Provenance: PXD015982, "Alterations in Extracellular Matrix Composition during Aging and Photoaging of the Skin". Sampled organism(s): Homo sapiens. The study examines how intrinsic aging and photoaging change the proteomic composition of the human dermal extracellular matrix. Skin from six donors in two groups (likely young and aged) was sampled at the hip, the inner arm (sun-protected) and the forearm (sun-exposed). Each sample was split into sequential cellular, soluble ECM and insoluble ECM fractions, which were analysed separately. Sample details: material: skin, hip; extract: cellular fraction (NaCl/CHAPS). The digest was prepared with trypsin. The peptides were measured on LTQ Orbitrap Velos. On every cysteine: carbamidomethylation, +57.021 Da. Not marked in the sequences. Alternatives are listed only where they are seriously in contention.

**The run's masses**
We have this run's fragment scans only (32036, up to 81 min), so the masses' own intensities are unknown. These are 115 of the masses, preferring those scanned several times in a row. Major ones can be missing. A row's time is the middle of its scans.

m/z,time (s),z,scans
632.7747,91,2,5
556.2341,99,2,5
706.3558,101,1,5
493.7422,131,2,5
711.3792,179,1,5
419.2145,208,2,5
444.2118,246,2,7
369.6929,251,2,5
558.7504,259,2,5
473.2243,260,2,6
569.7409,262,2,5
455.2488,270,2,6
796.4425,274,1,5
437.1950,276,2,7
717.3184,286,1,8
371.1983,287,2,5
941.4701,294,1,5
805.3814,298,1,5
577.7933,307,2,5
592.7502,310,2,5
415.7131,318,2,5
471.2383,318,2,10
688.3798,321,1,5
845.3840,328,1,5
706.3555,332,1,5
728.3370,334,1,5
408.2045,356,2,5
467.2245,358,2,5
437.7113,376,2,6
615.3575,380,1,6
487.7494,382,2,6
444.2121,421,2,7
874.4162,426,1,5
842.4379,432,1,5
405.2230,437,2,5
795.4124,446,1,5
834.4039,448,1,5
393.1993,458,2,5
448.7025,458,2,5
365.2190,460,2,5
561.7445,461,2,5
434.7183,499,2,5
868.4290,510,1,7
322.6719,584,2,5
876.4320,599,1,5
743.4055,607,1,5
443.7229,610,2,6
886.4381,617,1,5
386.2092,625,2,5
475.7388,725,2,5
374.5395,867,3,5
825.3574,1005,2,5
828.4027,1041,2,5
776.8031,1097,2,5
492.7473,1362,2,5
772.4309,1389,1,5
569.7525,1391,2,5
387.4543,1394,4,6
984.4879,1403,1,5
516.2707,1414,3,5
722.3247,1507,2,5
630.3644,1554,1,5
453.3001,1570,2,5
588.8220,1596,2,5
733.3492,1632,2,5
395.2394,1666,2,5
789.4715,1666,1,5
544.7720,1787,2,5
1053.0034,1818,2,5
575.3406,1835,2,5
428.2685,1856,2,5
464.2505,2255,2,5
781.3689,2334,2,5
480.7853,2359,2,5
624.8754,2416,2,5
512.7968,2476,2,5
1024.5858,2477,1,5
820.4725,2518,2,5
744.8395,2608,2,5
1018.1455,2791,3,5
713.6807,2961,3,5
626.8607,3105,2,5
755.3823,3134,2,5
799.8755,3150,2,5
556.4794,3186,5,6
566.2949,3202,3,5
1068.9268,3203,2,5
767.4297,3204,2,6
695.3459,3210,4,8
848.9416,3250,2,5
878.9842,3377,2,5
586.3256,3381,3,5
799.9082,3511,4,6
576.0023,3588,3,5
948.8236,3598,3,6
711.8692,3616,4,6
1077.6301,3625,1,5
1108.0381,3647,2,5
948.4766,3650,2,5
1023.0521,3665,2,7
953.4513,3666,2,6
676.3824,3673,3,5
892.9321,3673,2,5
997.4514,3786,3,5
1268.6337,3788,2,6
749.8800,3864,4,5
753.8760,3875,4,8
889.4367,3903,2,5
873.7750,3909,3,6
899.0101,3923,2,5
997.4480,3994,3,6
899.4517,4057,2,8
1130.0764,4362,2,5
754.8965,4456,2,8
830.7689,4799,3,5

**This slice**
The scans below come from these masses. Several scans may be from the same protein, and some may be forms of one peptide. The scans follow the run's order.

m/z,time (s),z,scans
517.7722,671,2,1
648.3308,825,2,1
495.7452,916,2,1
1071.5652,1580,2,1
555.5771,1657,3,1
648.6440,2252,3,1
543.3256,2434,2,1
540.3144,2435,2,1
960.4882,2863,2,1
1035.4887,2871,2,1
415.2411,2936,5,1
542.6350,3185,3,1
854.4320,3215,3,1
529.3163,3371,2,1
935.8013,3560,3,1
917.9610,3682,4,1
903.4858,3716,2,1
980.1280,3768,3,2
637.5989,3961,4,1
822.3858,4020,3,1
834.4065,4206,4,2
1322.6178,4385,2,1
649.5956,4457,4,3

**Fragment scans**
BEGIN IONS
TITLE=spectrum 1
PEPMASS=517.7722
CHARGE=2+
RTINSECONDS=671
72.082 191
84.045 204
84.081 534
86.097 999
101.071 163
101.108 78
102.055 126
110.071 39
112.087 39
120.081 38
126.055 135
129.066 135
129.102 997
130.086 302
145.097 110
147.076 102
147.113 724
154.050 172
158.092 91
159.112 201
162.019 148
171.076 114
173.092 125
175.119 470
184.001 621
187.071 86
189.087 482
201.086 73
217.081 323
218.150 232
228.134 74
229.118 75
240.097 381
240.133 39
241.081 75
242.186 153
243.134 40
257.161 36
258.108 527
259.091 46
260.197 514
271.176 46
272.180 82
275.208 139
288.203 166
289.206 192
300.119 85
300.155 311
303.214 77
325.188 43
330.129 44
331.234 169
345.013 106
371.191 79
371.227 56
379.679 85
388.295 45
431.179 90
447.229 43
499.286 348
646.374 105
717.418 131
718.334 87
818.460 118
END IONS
Rank 1: SETAEELKK (almost certain, 99%)
From: Apolipoprotein L1 (APOL1, O14791)
Assignments:
147.113,y(1)
275.208,y(2)
388.295,y(3)
646.374,y(5)
717.418,y(6)
818.460,y(7)
217.081,b(2)
129.102,y(1)-H2O
130.086,y(1)-NH3
300.119,b(3)-H2O
189.087,a(2)
330.129,int AEE
371.227,int ELK
431.179,int ETAE
84.045,E-H2O immonium
84.081,K-NH3 immonium
86.097,L/I immonium
101.108,K immonium
102.055,E immonium

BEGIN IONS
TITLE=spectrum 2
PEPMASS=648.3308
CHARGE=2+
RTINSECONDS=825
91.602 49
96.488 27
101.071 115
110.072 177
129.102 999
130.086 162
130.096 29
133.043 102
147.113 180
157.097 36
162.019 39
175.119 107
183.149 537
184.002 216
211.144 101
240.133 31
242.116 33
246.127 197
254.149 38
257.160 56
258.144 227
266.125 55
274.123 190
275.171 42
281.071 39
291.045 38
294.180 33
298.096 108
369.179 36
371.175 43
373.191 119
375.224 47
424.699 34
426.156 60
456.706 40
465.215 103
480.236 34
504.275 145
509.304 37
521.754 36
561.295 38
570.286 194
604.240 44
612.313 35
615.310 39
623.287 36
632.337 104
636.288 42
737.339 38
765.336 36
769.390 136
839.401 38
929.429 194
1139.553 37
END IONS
Rank 1: GVPICHQTQQK (almost certain, 99%)
From: Loricrin (LORICRIN, P23490)
Assignments:
147.113,y(1)
275.171,y(2)
504.275,y(4)
632.337,y(5)
769.390,y(6)
929.429,y(7)
465.215,y(7)++
521.754,y(8)++
1139.553,y(9)
570.286,y(9)++
157.097,b(2)
254.149,b(3)
130.086,y(1)-NH3
257.160,y(2)-H2O
258.144,y(2)-NH3
615.310,y(5)-NH3
456.706,y(7)-NH3++
129.102,a(2)
183.149,int PI-CO
211.144,int PI
246.127,int IC-CO
266.125,int HQ
274.123,int IC
298.096,int CH
371.175,int PIC
426.156,int CHQ
636.288,int PICHQ
737.339,int PICHQT
101.071,Q immonium
110.072,H immonium
133.043,C(cam) immonium

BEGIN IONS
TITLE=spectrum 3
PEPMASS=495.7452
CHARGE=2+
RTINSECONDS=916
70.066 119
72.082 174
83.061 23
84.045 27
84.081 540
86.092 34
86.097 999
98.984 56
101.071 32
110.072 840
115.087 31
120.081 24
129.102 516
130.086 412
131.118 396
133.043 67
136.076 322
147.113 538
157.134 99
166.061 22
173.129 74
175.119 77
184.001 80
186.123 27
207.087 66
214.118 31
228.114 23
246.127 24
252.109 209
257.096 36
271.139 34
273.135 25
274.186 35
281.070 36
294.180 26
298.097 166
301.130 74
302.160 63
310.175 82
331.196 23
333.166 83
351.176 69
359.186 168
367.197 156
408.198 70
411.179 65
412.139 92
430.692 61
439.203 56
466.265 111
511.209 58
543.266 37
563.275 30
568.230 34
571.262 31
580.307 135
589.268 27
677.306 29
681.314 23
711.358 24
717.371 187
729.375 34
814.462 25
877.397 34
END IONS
Rank 1: LCHNVGYK (almost certain, 99%)
From: Secreted frizzled-related protein 1 (SFRP1, Q8N474)
Assignments:
147.113,y(1)
310.175,y(2)
367.197,y(3)
466.265,y(4)
580.307,y(5)
717.371,y(6)
359.186,y(6)++
877.397,y(7)
439.203,y(7)++
411.179,b(3)
681.314,b(6)
129.102,y(1)-H2O
130.086,y(1)-NH3
430.692,y(7)-NH3++
246.127,a(2)
186.123,int NV-CO
214.118,int NV
252.109,int HN
271.139,int NVG
298.097,int CH
351.176,int HNV
408.198,int HNVG
412.139,int CHN
511.209,int CHNV
72.082,V immonium
84.081,K-NH3 immonium
86.097,L/I immonium
110.072,H immonium
133.043,C(cam) immonium
136.076,Y immonium

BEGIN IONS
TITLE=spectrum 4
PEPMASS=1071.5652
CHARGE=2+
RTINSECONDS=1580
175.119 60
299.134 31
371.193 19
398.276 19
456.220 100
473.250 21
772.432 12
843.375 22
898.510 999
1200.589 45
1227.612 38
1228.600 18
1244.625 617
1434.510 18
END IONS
Rank 1: not identified

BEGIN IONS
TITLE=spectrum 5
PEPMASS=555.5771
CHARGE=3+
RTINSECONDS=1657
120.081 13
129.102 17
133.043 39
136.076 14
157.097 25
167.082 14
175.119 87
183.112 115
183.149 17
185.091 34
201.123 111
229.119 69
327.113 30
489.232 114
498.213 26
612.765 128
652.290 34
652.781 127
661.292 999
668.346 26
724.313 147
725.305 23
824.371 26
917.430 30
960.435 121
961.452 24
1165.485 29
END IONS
Rank 1: LDDPSCPRPECYR (almost certain, 99%)
From: Eukaryotic translation initiation factor 2 subunit 3 (EIF2S3, P41091) (or a close relative)
Assignments:
175.119,y(1)
498.213,y(3)
724.313,y(5)
489.232,y(7)++
612.765,y(9)++
661.292,y(10)++
229.119,b(2)
960.435,y(7)-NH3
652.290,y(10)-H2O++
652.781,y(10)-NH3++
201.123,a(2)
157.097,int PS-CO
167.082,int PS-H2O
185.091,int PS
133.043,C(cam) immonium
136.076,Y immonium

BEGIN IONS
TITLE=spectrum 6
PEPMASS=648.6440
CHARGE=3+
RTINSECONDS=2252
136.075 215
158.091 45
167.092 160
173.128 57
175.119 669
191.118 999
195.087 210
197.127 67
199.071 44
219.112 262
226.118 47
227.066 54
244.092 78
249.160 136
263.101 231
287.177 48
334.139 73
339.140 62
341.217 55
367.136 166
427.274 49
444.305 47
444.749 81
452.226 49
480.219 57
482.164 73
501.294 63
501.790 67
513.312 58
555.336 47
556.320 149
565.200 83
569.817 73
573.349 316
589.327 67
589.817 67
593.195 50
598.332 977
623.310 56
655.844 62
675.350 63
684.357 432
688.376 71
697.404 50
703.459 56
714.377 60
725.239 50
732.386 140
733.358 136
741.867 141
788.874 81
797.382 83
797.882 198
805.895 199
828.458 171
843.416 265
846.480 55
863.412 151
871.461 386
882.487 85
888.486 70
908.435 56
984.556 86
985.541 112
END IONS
Rank 1: AFDQDGDGHITVDELRR (almost certain, 99%)
From: Calmodulin-like protein 5 (CALML5, Q9NZT1)
Assignments:
175.119,y(1)
444.305,y(3)
573.349,y(4)
287.177,y(4)++
688.376,y(5)
888.486,y(7)
444.749,y(7)++
501.294,y(8)++
569.817,y(9)++
598.332,y(10)++
655.844,y(11)++
684.357,y(12)++
741.867,y(13)++
805.895,y(14)++
863.412,y(15)++
219.112,b(2)
334.139,b(3)
158.091,y(1)-NH3
427.274,y(3)-NH3
555.336,y(4)-H2O
556.320,y(4)-NH3
871.461,y(7)-NH3
984.556,y(8)-NH3
589.327,y(10)-H2O++
589.817,y(10)-NH3++
675.350,y(12)-H2O++
733.358,y(13)-NH3++
797.382,y(14)-NH3++
191.118,a(2)
167.092,int GH-CO
195.087,int GH
244.092,int DQ
263.101,int FD
367.136,int GDGH

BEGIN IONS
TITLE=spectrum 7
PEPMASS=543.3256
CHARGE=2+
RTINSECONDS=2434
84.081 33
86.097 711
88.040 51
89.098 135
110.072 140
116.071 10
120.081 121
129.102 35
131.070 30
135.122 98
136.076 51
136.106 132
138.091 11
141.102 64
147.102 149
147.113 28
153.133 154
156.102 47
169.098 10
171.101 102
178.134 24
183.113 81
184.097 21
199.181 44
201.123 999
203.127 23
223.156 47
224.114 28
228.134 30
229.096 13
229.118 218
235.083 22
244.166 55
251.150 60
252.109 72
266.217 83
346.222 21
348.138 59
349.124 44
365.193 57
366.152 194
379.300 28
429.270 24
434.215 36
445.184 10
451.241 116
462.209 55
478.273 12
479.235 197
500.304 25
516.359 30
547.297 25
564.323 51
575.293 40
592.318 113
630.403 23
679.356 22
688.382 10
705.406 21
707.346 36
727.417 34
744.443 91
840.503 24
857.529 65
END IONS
Rank 1: DLLNNHILK[+6.0201] (almost certain, 99%)
From: Transforming growth factor-beta-induced protein ig-h3 (TGFBI, Q15582)
Assignments:
153.133,y(1)
266.217,y(2)
379.300,y(3)
516.359,y(4)
630.403,y(5)
744.443,y(6)
857.529,y(7)
429.270,y(7)++
229.118,b(2)
707.346,b(6)
135.122,y(1)-H2O
136.106,y(1)-NH3
727.417,y(6)-NH3
840.503,y(7)-NH3
88.040,a(1)
201.123,a(2)
679.356,a(6)
223.156,int HI-CO
224.114,int NH-CO
228.134,int LN
251.150,int HI
252.109,int NH
365.193,int NHI
366.152,int NNH
478.273,int NHIL
479.235,int LNNH
86.097,L/I immonium
110.072,H immonium

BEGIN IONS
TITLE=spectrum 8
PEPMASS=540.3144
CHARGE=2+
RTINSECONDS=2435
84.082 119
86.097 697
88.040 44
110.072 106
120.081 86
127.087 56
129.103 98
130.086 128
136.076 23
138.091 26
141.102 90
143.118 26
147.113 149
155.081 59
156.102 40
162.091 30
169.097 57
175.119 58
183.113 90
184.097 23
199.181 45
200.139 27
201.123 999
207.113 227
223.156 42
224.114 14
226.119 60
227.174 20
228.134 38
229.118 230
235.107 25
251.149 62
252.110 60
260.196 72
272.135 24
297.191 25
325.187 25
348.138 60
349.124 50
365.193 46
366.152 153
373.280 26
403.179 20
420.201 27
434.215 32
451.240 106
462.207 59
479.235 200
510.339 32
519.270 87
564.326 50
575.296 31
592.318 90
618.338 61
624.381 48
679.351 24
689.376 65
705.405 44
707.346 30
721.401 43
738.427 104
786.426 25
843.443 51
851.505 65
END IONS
Compared with scan 7, the neutral mass is about 6.02 Da lighter. Shared peaks include scan 7's b(2) and b(6). Shifted by that mass: scan 7's y(1) to 147.113, y(2) to 260.196, y(3) to 373.280, y(4) to 510.339, y(5) to 624.381.
Rank 1: DLLNNHILK (almost certain, 99%)
From: Transforming growth factor-beta-induced protein ig-h3 (TGFBI, Q15582)
Assignments:
147.113,y(1)
260.196,y(2)
373.280,y(3)
510.339,y(4)
624.381,y(5)
738.427,y(6)
851.505,y(7)
229.118,b(2)
707.346,b(6)
129.103,y(1)-H2O
130.086,y(1)-NH3
721.401,y(6)-NH3
88.040,a(1)
201.123,a(2)
679.351,a(6)
199.181,int LL-CO
200.139,int LN-CO
223.156,int HI-CO
224.114,int NH-CO
227.174,int LL
228.134,int LN
251.149,int HI
252.110,int NH
365.193,int NHI
366.152,int NNH
479.235,int LNNH
84.082,K-NH3 immonium
86.097,L/I immonium
110.072,H immonium
Another precursor seems to contribute: SFGPAVVMNR (2+, m/z 539.28): y(1) 175.119, b(2) 235.107, y(3) 420.201, y(4) 519.270, y(5) 618.338, y(6) 689.376, y(7) 786.426, y(8) 843.443

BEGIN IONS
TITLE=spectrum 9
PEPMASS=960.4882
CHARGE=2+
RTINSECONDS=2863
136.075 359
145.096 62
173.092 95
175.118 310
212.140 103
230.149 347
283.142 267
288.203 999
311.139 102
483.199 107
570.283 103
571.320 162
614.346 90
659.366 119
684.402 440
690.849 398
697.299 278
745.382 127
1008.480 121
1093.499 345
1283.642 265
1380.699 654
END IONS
Rank 1: FYTKPPQCVDIPADLR (highly likely, 90%)
From: Secreted frizzled-related protein 1 (SFRP1, Q8N474)
Assignments:
175.118,y(1)
288.203,y(2)
571.320,y(5)
684.402,y(6)
1283.642,y(11)
1380.699,y(12)
690.849,y(12)++
311.139,b(2)
283.142,a(2)
212.140,int TK-H2O
230.149,int TK
483.199,int PPQC
697.299,int PPQCVD
136.075,Y immonium

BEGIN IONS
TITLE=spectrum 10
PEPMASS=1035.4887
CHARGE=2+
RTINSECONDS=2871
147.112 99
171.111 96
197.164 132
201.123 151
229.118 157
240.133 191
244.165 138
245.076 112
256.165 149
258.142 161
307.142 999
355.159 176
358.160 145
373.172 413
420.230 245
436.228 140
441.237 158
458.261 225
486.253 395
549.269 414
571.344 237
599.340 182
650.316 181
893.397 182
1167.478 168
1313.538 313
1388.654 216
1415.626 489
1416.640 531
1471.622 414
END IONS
Rank 1: KEDLISAFGTDDQTEICK (almost certain, 98%)
From: Ribosome maturation protein SBDS (SBDS, Q9Y3A5)
Assignments:
147.112,y(1)
307.142,y(2)
420.230,y(3)
549.269,y(4)
650.316,y(5)
893.397,y(7)
1313.538,y(11)
1471.622,y(13)
258.142,b(2)
373.172,b(3)
486.253,b(4)
599.340,b(5)
240.133,b(2)-H2O
355.159,b(3)-H2O
458.261,a(4)
571.344,a(5)
201.123,int IS
229.118,int DL
245.076,int ED
358.160,int EDL

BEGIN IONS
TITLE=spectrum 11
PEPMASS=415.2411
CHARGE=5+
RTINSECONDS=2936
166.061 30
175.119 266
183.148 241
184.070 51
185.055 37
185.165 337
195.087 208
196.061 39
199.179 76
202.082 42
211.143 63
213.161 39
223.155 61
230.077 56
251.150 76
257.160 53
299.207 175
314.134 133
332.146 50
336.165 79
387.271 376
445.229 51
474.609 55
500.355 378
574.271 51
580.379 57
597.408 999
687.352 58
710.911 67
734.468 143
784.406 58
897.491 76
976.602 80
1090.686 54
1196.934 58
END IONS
Rank 1: VINDPIHGHIELHPLLVR (highly likely, 90%)
From: Deoxynucleoside triphosphate triphosphohydrolase SAMHD1 (SAMHD1, Q9Y3Z3)
Assignments:
175.119,y(1)
387.271,y(3)
500.355,y(4)
597.408,y(5)
299.207,y(5)++
734.468,y(6)
976.602,y(8)
710.911,y(12)++
213.161,b(2)
257.160,y(2)-NH3
580.379,y(5)-NH3
185.165,a(2)
183.148,int PI-CO
195.087,int HG
202.082,int ND-CO
211.143,int PI
223.155,int IH-CO
230.077,int ND
251.150,int IH
332.146,int HGH
445.229,int IHGH

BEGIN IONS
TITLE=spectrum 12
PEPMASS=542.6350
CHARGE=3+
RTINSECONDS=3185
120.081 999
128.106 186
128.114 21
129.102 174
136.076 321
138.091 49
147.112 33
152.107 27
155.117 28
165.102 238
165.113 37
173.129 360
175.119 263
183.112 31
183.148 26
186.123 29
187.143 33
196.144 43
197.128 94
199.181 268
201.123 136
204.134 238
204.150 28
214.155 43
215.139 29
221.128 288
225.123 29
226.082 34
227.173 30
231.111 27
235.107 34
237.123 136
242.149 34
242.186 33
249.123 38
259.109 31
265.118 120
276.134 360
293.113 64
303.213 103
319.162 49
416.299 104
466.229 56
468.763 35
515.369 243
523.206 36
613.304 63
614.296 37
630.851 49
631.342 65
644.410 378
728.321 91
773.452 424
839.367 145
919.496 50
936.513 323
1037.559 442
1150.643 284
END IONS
Rank 1: VTFQLTYEEVLKR (almost certain, 99%)
From: Inter-alpha-trypsin inhibitor heavy chain H1 (ITIH1, P19827)
Assignments:
175.119,y(1)
303.213,y(2)
416.299,y(3)
515.369,y(4)
644.410,y(5)
773.452,y(6)
936.513,y(7)
468.763,y(7)++
1037.559,y(8)
1150.643,y(9)
201.123,b(2)
919.496,y(7)-NH3
630.851,y(10)-H2O++
631.342,y(10)-NH3++
183.112,b(2)-H2O
173.129,a(2)
187.143,int LT-CO
197.128,int LT-H2O
214.155,int QL-CO
215.139,int LT
221.128,int TF-CO
231.111,int TF-H2O
237.123,int TY-CO
242.149,int QL
242.186,int LK
249.123,int TF
265.118,int TY
276.134,int FQ
293.113,int YE
523.206,int TYEE
120.081,F immonium
136.076,Y immonium

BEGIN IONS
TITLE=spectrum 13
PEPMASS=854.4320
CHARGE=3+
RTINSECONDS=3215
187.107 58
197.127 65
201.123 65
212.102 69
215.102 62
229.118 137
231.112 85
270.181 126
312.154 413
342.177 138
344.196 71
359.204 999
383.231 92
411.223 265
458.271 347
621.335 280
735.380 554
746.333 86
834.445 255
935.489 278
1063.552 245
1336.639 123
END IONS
Rank 1: unidentified

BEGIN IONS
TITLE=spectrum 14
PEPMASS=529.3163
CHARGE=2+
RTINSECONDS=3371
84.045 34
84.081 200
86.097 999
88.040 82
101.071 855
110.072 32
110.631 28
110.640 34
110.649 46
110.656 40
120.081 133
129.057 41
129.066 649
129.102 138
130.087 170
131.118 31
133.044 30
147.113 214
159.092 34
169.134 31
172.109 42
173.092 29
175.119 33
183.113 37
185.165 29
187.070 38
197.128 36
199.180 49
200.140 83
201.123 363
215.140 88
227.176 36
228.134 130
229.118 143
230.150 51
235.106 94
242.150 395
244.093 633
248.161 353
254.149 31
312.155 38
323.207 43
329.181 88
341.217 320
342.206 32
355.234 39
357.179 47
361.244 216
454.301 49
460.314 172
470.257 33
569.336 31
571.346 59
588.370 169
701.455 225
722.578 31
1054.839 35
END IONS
Rank 1: DQLLVTIQK (highly likely, 95%)
From: Transient receptor potential cation channel subfamily M member 3 (TRPM3, Q9HCF6)
Assignments:
147.113,y(1)
588.370,y(5)
701.455,y(6)
244.093,b(2)
357.179,b(3)
470.257,b(4)
569.336,b(5)
129.102,y(1)-H2O
130.087,y(1)-NH3
571.346,y(5)-NH3
88.040,a(1)
329.181,a(3)
355.234,int QLL
454.301,int QLLV
84.045,Q-NH3 immonium
84.081,K-NH3 immonium
86.097,L/I immonium
101.071,Q immonium

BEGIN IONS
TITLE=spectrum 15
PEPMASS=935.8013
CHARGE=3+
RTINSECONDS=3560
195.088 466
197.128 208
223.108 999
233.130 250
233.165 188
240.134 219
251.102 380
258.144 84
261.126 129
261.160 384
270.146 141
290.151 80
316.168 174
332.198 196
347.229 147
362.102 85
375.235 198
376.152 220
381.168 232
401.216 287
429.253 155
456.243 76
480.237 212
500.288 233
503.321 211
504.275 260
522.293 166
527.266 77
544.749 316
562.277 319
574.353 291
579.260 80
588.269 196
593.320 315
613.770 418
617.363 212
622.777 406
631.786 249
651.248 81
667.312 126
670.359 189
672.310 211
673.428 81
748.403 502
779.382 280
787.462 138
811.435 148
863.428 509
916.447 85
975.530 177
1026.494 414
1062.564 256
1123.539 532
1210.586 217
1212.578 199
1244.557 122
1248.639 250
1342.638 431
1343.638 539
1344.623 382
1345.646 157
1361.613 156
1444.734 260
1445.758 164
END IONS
Rank 1: HGWVLGEHGDSSVPVWSGMNVAGVSLK (almost certain, 99%)
From: L-lactate dehydrogenase A chain (LDHA, P00338)
Assignments:
347.229,y(3)
503.321,y(5)
574.353,y(6)
673.428,y(7)
787.462,y(8)
975.530,y(10)
1062.564,y(11)
1248.639,y(12)
195.088,b(2)
381.168,b(3)
480.237,b(4)
593.320,b(5)
779.382,b(7)
916.447,b(8)
544.749,b(10)++
588.269,b(11)++
631.786,b(12)++
1361.613,b(13)
579.260,b(11)-H2O++
1244.557,b(12)-H2O
622.777,b(12)-H2O++
1343.638,b(13)-H2O
672.310,b(13)-H2O++

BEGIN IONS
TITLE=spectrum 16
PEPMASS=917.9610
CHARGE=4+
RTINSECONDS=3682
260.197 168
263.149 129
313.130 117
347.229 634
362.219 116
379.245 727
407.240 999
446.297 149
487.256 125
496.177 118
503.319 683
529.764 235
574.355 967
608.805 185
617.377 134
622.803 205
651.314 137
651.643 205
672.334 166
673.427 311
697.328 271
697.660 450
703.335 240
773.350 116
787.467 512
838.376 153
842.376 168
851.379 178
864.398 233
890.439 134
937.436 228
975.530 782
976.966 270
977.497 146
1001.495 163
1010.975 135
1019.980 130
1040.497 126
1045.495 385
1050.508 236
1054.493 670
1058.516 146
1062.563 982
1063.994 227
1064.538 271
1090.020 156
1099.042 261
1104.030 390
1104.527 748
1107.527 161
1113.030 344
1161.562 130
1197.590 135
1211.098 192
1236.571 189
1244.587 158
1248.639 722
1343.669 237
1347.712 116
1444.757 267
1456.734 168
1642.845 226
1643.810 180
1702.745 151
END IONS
Relative to scan 15, the neutral mass is about 863.43 Da heavier. Recurring here: that scan's y(3), y(5), y(6), y(7), y(8), y(10), y(11) and y(12). Shifted by that mass, divided by the ion's charge: that scan's b(2) to 1058.516 (b(10) here), b(4) to 1343.669 (b(12) here), b(11)++ to 1019.980 (b(19)++ here).
Rank 1: LGVHPLSCHGWVLGEHGDSSVPVWSGMNVAGVSLK (almost certain, 99%)
From: L-lactate dehydrogenase A chain (LDHA, P00338)
Assignments:
260.197,y(2)
347.229,y(3)
446.297,y(4)
503.319,y(5)
574.355,y(6)
673.427,y(7)
787.467,y(8)
975.530,y(10)
1062.563,y(11)
1248.639,y(12)
1347.712,y(13)
1444.757,y(14)
407.240,b(4)
617.377,b(6)
1001.495,b(9)
1058.516,b(10)
529.764,b(10)++
622.803,b(11)++
1343.669,b(12)
672.334,b(12)++
890.439,b(16)++
651.314,b(18)+++
1019.980,b(19)++
1113.030,b(21)++
1161.562,b(22)++
1211.098,b(23)++
1010.975,b(19)-H2O++
1054.493,b(20)-H2O++
1104.030,b(21)-H2O++
379.245,a(4)
651.643,b(18)+++ M+1
1104.527,b(21)-H2O++ M+1

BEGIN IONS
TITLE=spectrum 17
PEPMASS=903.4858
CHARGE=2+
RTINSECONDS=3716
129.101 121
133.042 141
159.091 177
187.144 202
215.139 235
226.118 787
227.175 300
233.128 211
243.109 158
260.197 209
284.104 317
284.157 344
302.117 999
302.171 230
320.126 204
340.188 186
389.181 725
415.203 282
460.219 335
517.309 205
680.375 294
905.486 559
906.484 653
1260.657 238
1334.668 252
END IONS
Rank 1: MSTLLINQPQYAWLK (highly likely, 90%)
From: Alpha-aminoadipic semialdehyde dehydrogenase (ALDH7A1, P49419)
Assignments:
260.197,y(2)
517.309,y(4)
680.375,y(5)
905.486,y(7)
1260.657,y(10)
320.126,b(3)
129.101,y(1)-H2O
302.117,b(3)-H2O
415.203,b(4)-H2O
284.157,int STL-H2O
302.171,int STL
389.181,int PQY
460.219,int PQYA
159.091,W immonium

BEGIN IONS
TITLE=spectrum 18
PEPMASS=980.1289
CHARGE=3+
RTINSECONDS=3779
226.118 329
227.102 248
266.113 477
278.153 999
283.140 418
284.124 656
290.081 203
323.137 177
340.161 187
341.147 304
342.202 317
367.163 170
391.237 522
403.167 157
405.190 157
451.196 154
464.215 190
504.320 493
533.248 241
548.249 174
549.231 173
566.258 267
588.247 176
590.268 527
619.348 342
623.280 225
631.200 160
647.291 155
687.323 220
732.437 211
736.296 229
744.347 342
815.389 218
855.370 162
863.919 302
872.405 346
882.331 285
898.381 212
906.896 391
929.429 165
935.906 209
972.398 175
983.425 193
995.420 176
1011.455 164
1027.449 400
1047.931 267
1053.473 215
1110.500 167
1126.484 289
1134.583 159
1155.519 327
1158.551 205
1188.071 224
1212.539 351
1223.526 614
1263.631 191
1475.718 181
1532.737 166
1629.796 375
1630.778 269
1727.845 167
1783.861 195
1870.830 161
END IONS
Rank 1: GPEGPQGPP[+15.9949]GHQGPPGPDECEILDIIMK (more likely than not, 70%)
From: Collagen alpha-1(VI) chain (COL6A1, P12109), if the peptide is right
Assignments:
278.153,y(2)
391.237,y(3)
504.320,y(4)
619.348,y(5)
732.437,y(6)
1134.583,y(9)
1263.631,y(10)
1475.718,y(12)
1532.737,y(13)
1629.796,y(14)
815.389,y(14)++
863.919,y(15)++
1783.861,y(16)
1158.551,y(21)++
284.124,b(3)
341.147,b(4)
566.258,b(6)
623.280,b(7)
1027.449,b(11)
1155.519,b(12)
1212.539,b(13)
266.113,b(3)-H2O
323.137,b(4)-H2O
548.249,b(6)-H2O
549.231,b(6)-NH3
872.405,b(10)-H2O
226.118,int PQ
227.102,int PE
283.140,int GPQ
290.081,int EC
340.161,int GPQG
342.202,int ILD
367.163,int PGPD
403.167,int CEI
405.190,int PP[+15.9949]GH
464.215,int PPGPD
533.248,int PP[+15.9949]GHQ
590.268,int PP[+15.9949]GHQG
631.200,int PDECE

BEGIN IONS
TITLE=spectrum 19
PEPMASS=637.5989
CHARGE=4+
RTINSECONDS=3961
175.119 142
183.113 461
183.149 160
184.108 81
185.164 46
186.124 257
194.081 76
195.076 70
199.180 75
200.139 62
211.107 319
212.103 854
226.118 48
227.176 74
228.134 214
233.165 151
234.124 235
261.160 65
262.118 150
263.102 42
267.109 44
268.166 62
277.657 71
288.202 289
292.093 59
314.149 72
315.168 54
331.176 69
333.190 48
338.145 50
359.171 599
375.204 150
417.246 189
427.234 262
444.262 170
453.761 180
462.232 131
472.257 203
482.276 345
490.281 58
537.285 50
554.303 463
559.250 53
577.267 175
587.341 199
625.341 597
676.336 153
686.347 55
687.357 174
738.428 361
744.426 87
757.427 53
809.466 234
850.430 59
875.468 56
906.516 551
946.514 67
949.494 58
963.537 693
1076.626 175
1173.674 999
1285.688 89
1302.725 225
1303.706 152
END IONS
Rank 1: LNPNFLVDFGKEPLGPALAHELR (almost certain, 99%)
From: Methanethiol oxidase (SELENBP1, Q13228)
Assignments:
175.119,y(1)
288.202,y(2)
417.246,y(3)
554.303,y(4)
277.657,y(4)++
625.341,y(5)
738.428,y(6)
809.466,y(7)
906.516,y(8)
453.761,y(8)++
963.537,y(9)
482.276,y(9)++
1076.626,y(10)
1173.674,y(11)
587.341,y(11)++
1302.725,y(12)
744.426,y(14)++
875.468,y(16)++
228.134,b(2)
537.285,y(4)-NH3
946.514,y(9)-NH3
1285.688,y(12)-NH3
211.107,b(2)-NH3
200.139,a(2)
184.108,int NP-CO
186.124,int GK
212.103,int NP
226.118,int GPA
233.165,int FL-CO
234.124,int NF-CO
261.160,int FL
262.118,int NF
263.102,int DF
267.109,int HE
268.166,int PLG
315.168,int GKE
333.190,int FGK
338.145,int AHE
359.171,int PNF
375.204,int NFL
462.232,int FGKE
472.257,int PNFL
686.347,int PNFLVD

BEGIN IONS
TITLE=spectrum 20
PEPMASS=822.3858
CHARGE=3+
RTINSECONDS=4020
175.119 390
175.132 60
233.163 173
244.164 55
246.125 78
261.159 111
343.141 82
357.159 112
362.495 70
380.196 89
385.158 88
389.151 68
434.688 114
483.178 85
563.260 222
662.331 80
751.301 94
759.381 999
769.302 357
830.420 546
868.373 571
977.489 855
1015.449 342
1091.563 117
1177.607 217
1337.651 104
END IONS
Rank 1: NCHAGTQVFLCSLFAPVCLDR (almost certain, 99%)
From: Secreted frizzled-related protein 1 (SFRP1, Q8N474)
Assignments:
175.119,y(1)
563.260,y(4)
662.331,y(5)
759.381,y(6)
380.196,y(6)++
830.420,y(7)
977.489,y(8)
1177.607,y(10)
1337.651,y(11)
483.178,b(4)
769.302,b(7)
385.158,b(7)++
868.373,b(8)
434.688,b(8)++
1015.449,b(9)
751.301,b(7)-H2O
233.163,int FL-CO
261.159,int FL
357.159,int PVC
389.151,int CLD

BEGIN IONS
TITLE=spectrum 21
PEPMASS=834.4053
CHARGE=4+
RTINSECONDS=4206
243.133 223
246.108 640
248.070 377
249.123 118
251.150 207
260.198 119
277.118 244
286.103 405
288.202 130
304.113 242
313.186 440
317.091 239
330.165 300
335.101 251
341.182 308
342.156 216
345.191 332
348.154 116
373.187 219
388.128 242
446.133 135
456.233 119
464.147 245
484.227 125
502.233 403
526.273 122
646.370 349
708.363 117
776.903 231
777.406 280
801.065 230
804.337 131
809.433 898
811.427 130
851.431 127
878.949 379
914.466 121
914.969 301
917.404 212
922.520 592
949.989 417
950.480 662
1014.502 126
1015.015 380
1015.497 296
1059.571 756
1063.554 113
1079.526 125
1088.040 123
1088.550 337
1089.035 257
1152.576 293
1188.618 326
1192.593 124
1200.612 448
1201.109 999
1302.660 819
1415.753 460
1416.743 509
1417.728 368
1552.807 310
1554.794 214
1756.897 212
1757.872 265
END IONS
Rank 1: SGTICSSELPGAFEAAGFHLNEHLYNMIIR (almost certain, 99%)
From: Calpain small subunit 1 (CAPNS1, P04632)
Assignments:
288.202,y(2)
646.370,y(5)
809.433,y(6)
922.520,y(7)
1059.571,y(8)
1188.618,y(9)
1302.660,y(10)
1415.753,y(11)
1552.807,y(12)
776.903,y(12)++
1756.897,y(14)
878.949,y(14)++
914.466,y(15)++
949.989,y(16)++
1014.502,y(17)++
1088.040,y(18)++
1200.612,y(21)++
246.108,b(3)
1079.526,y(18)-NH3++
341.182,b(4)-H2O
917.404,b(9)-H2O
243.133,int EL
248.070,int CS
249.123,int FE-CO
251.150,int HL
277.118,int FE
286.103,int SSE-H2O
304.113,int SSE
317.091,int CSS-H2O
330.165,int SEL
335.101,int CSS
342.156,int GFH
348.154,int AFE
373.187,int PGAF
464.147,int CSSE
502.233,int PGAFE
777.406,y(12)++ M+1
1201.109,y(21)++ M+1

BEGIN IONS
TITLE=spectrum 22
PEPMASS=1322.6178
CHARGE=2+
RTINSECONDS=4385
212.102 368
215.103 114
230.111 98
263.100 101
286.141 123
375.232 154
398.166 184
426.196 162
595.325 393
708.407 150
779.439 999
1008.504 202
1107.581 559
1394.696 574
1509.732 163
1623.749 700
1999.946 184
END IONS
Rank 1: ASAVDAMDFINDATDVNDALGYVTR (highly likely, 90%)
From: Collagen alpha-1(VI) chain (COL6A1, P12109)
Assignments:
375.232,y(3)
595.325,y(5)
708.407,y(6)
779.439,y(7)
1008.504,y(9)
1107.581,y(10)
1394.696,y(13)
1509.732,y(14)
1623.749,y(15)
230.111,b(3)
212.102,b(3)-H2O
426.196,b(5)-H2O
215.103,int VD
286.141,int AVD

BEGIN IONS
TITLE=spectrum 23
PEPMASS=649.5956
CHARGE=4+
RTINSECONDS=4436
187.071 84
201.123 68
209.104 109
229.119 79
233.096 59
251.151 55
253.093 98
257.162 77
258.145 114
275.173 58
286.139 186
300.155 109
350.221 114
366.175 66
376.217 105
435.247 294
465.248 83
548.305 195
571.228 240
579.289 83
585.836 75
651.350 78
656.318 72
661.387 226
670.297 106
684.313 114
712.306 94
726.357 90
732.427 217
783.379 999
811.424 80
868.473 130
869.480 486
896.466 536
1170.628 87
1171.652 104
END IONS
Rank 1: VIHDNFGIVEGLMTTVHAITATQK (almost certain, 99%)
From: Glyceraldehyde-3-phosphate dehydrogenase (GAPDH, P04406)
Assignments:
275.173,y(2)
376.217,y(3)
548.305,y(5)
661.387,y(6)
732.427,y(7)
869.480,y(8)
435.247,y(8)++
585.836,y(11)++
651.350,y(12)++
350.221,b(3)
465.248,b(4)
579.289,b(5)
726.357,b(6)
783.379,b(7)
896.466,b(8)
257.162,y(2)-H2O
258.145,y(2)-NH3
868.473,a(8)
187.071,int EG
201.123,int TV
209.104,int HA
229.119,int VE
233.096,int MT
251.151,int IH
253.093,int HD
286.139,int VEG
300.155,int EGL
366.175,int IHD

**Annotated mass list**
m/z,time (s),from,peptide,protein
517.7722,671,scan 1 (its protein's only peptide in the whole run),SETAEELKK,APOL1 (rests on one peptide)
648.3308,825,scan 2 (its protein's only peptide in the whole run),GVPICHQTQQK,LORICRIN (rests on one peptide)
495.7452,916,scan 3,LCHNVGYK,SFRP1
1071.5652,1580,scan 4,no label,-
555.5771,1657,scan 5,LDDPSCPRPECYR,EIF2S3 (or a close relative)
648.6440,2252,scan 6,AFDQDGDGHITVDELRR,CALML5
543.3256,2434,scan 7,DLLNNHILK[+6.0201],TGFBI
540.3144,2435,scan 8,DLLNNHILK,TGFBI
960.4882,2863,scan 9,FYTKPPQCVDIPADLR,SFRP1
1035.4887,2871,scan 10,KEDLISAFGTDDQTEICK,SBDS
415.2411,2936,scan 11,VINDPIHGHIELHPLLVR,SAMHD1
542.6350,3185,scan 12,VTFQLTYEEVLKR,ITIH1
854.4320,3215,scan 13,no label,-
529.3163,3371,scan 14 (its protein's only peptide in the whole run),DQLLVTIQK,TRPM3 (rests on one peptide)
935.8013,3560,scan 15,HGWVLGEHGDSSVPVWSGMNVAGVSLK,LDHA
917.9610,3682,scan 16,LGVHPLSCHGWVLGEHGDSSVPVWSGMNVAGVSLK,LDHA
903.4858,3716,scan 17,MSTLLINQPQYAWLK,ALDH7A1
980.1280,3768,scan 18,GPEGPQGPP[+15.9949]GHQGPPGPDECEILDIIMK (uncertain),"COL6A1, if the peptide is right"
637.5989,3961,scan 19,LNPNFLVDFGKEPLGPALAHELR,SELENBP1
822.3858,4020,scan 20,NCHAGTQVFLCSLFAPVCLDR,SFRP1
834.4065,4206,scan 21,SGTICSSELPGAFEAAGFHLNEHLYNMIIR,CAPNS1
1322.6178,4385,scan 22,ASAVDAMDFINDATDVNDALGYVTR,COL6A1
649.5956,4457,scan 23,VIHDNFGIVEGLMTTVHAITATQK,GAPDH

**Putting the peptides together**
- Scans 3, 9 and 20: 3 peptides of Secreted frizzled-related protein 1 (SFRP1, Q8N474). These scans cover residues 51-74 and 104-124 of its 314 residues.
- Scans 15 and 16: 2 peptides of L-lactate dehydrogenase A chain (LDHA, P00338). These scans cover residues 178-212 of its 332 residues.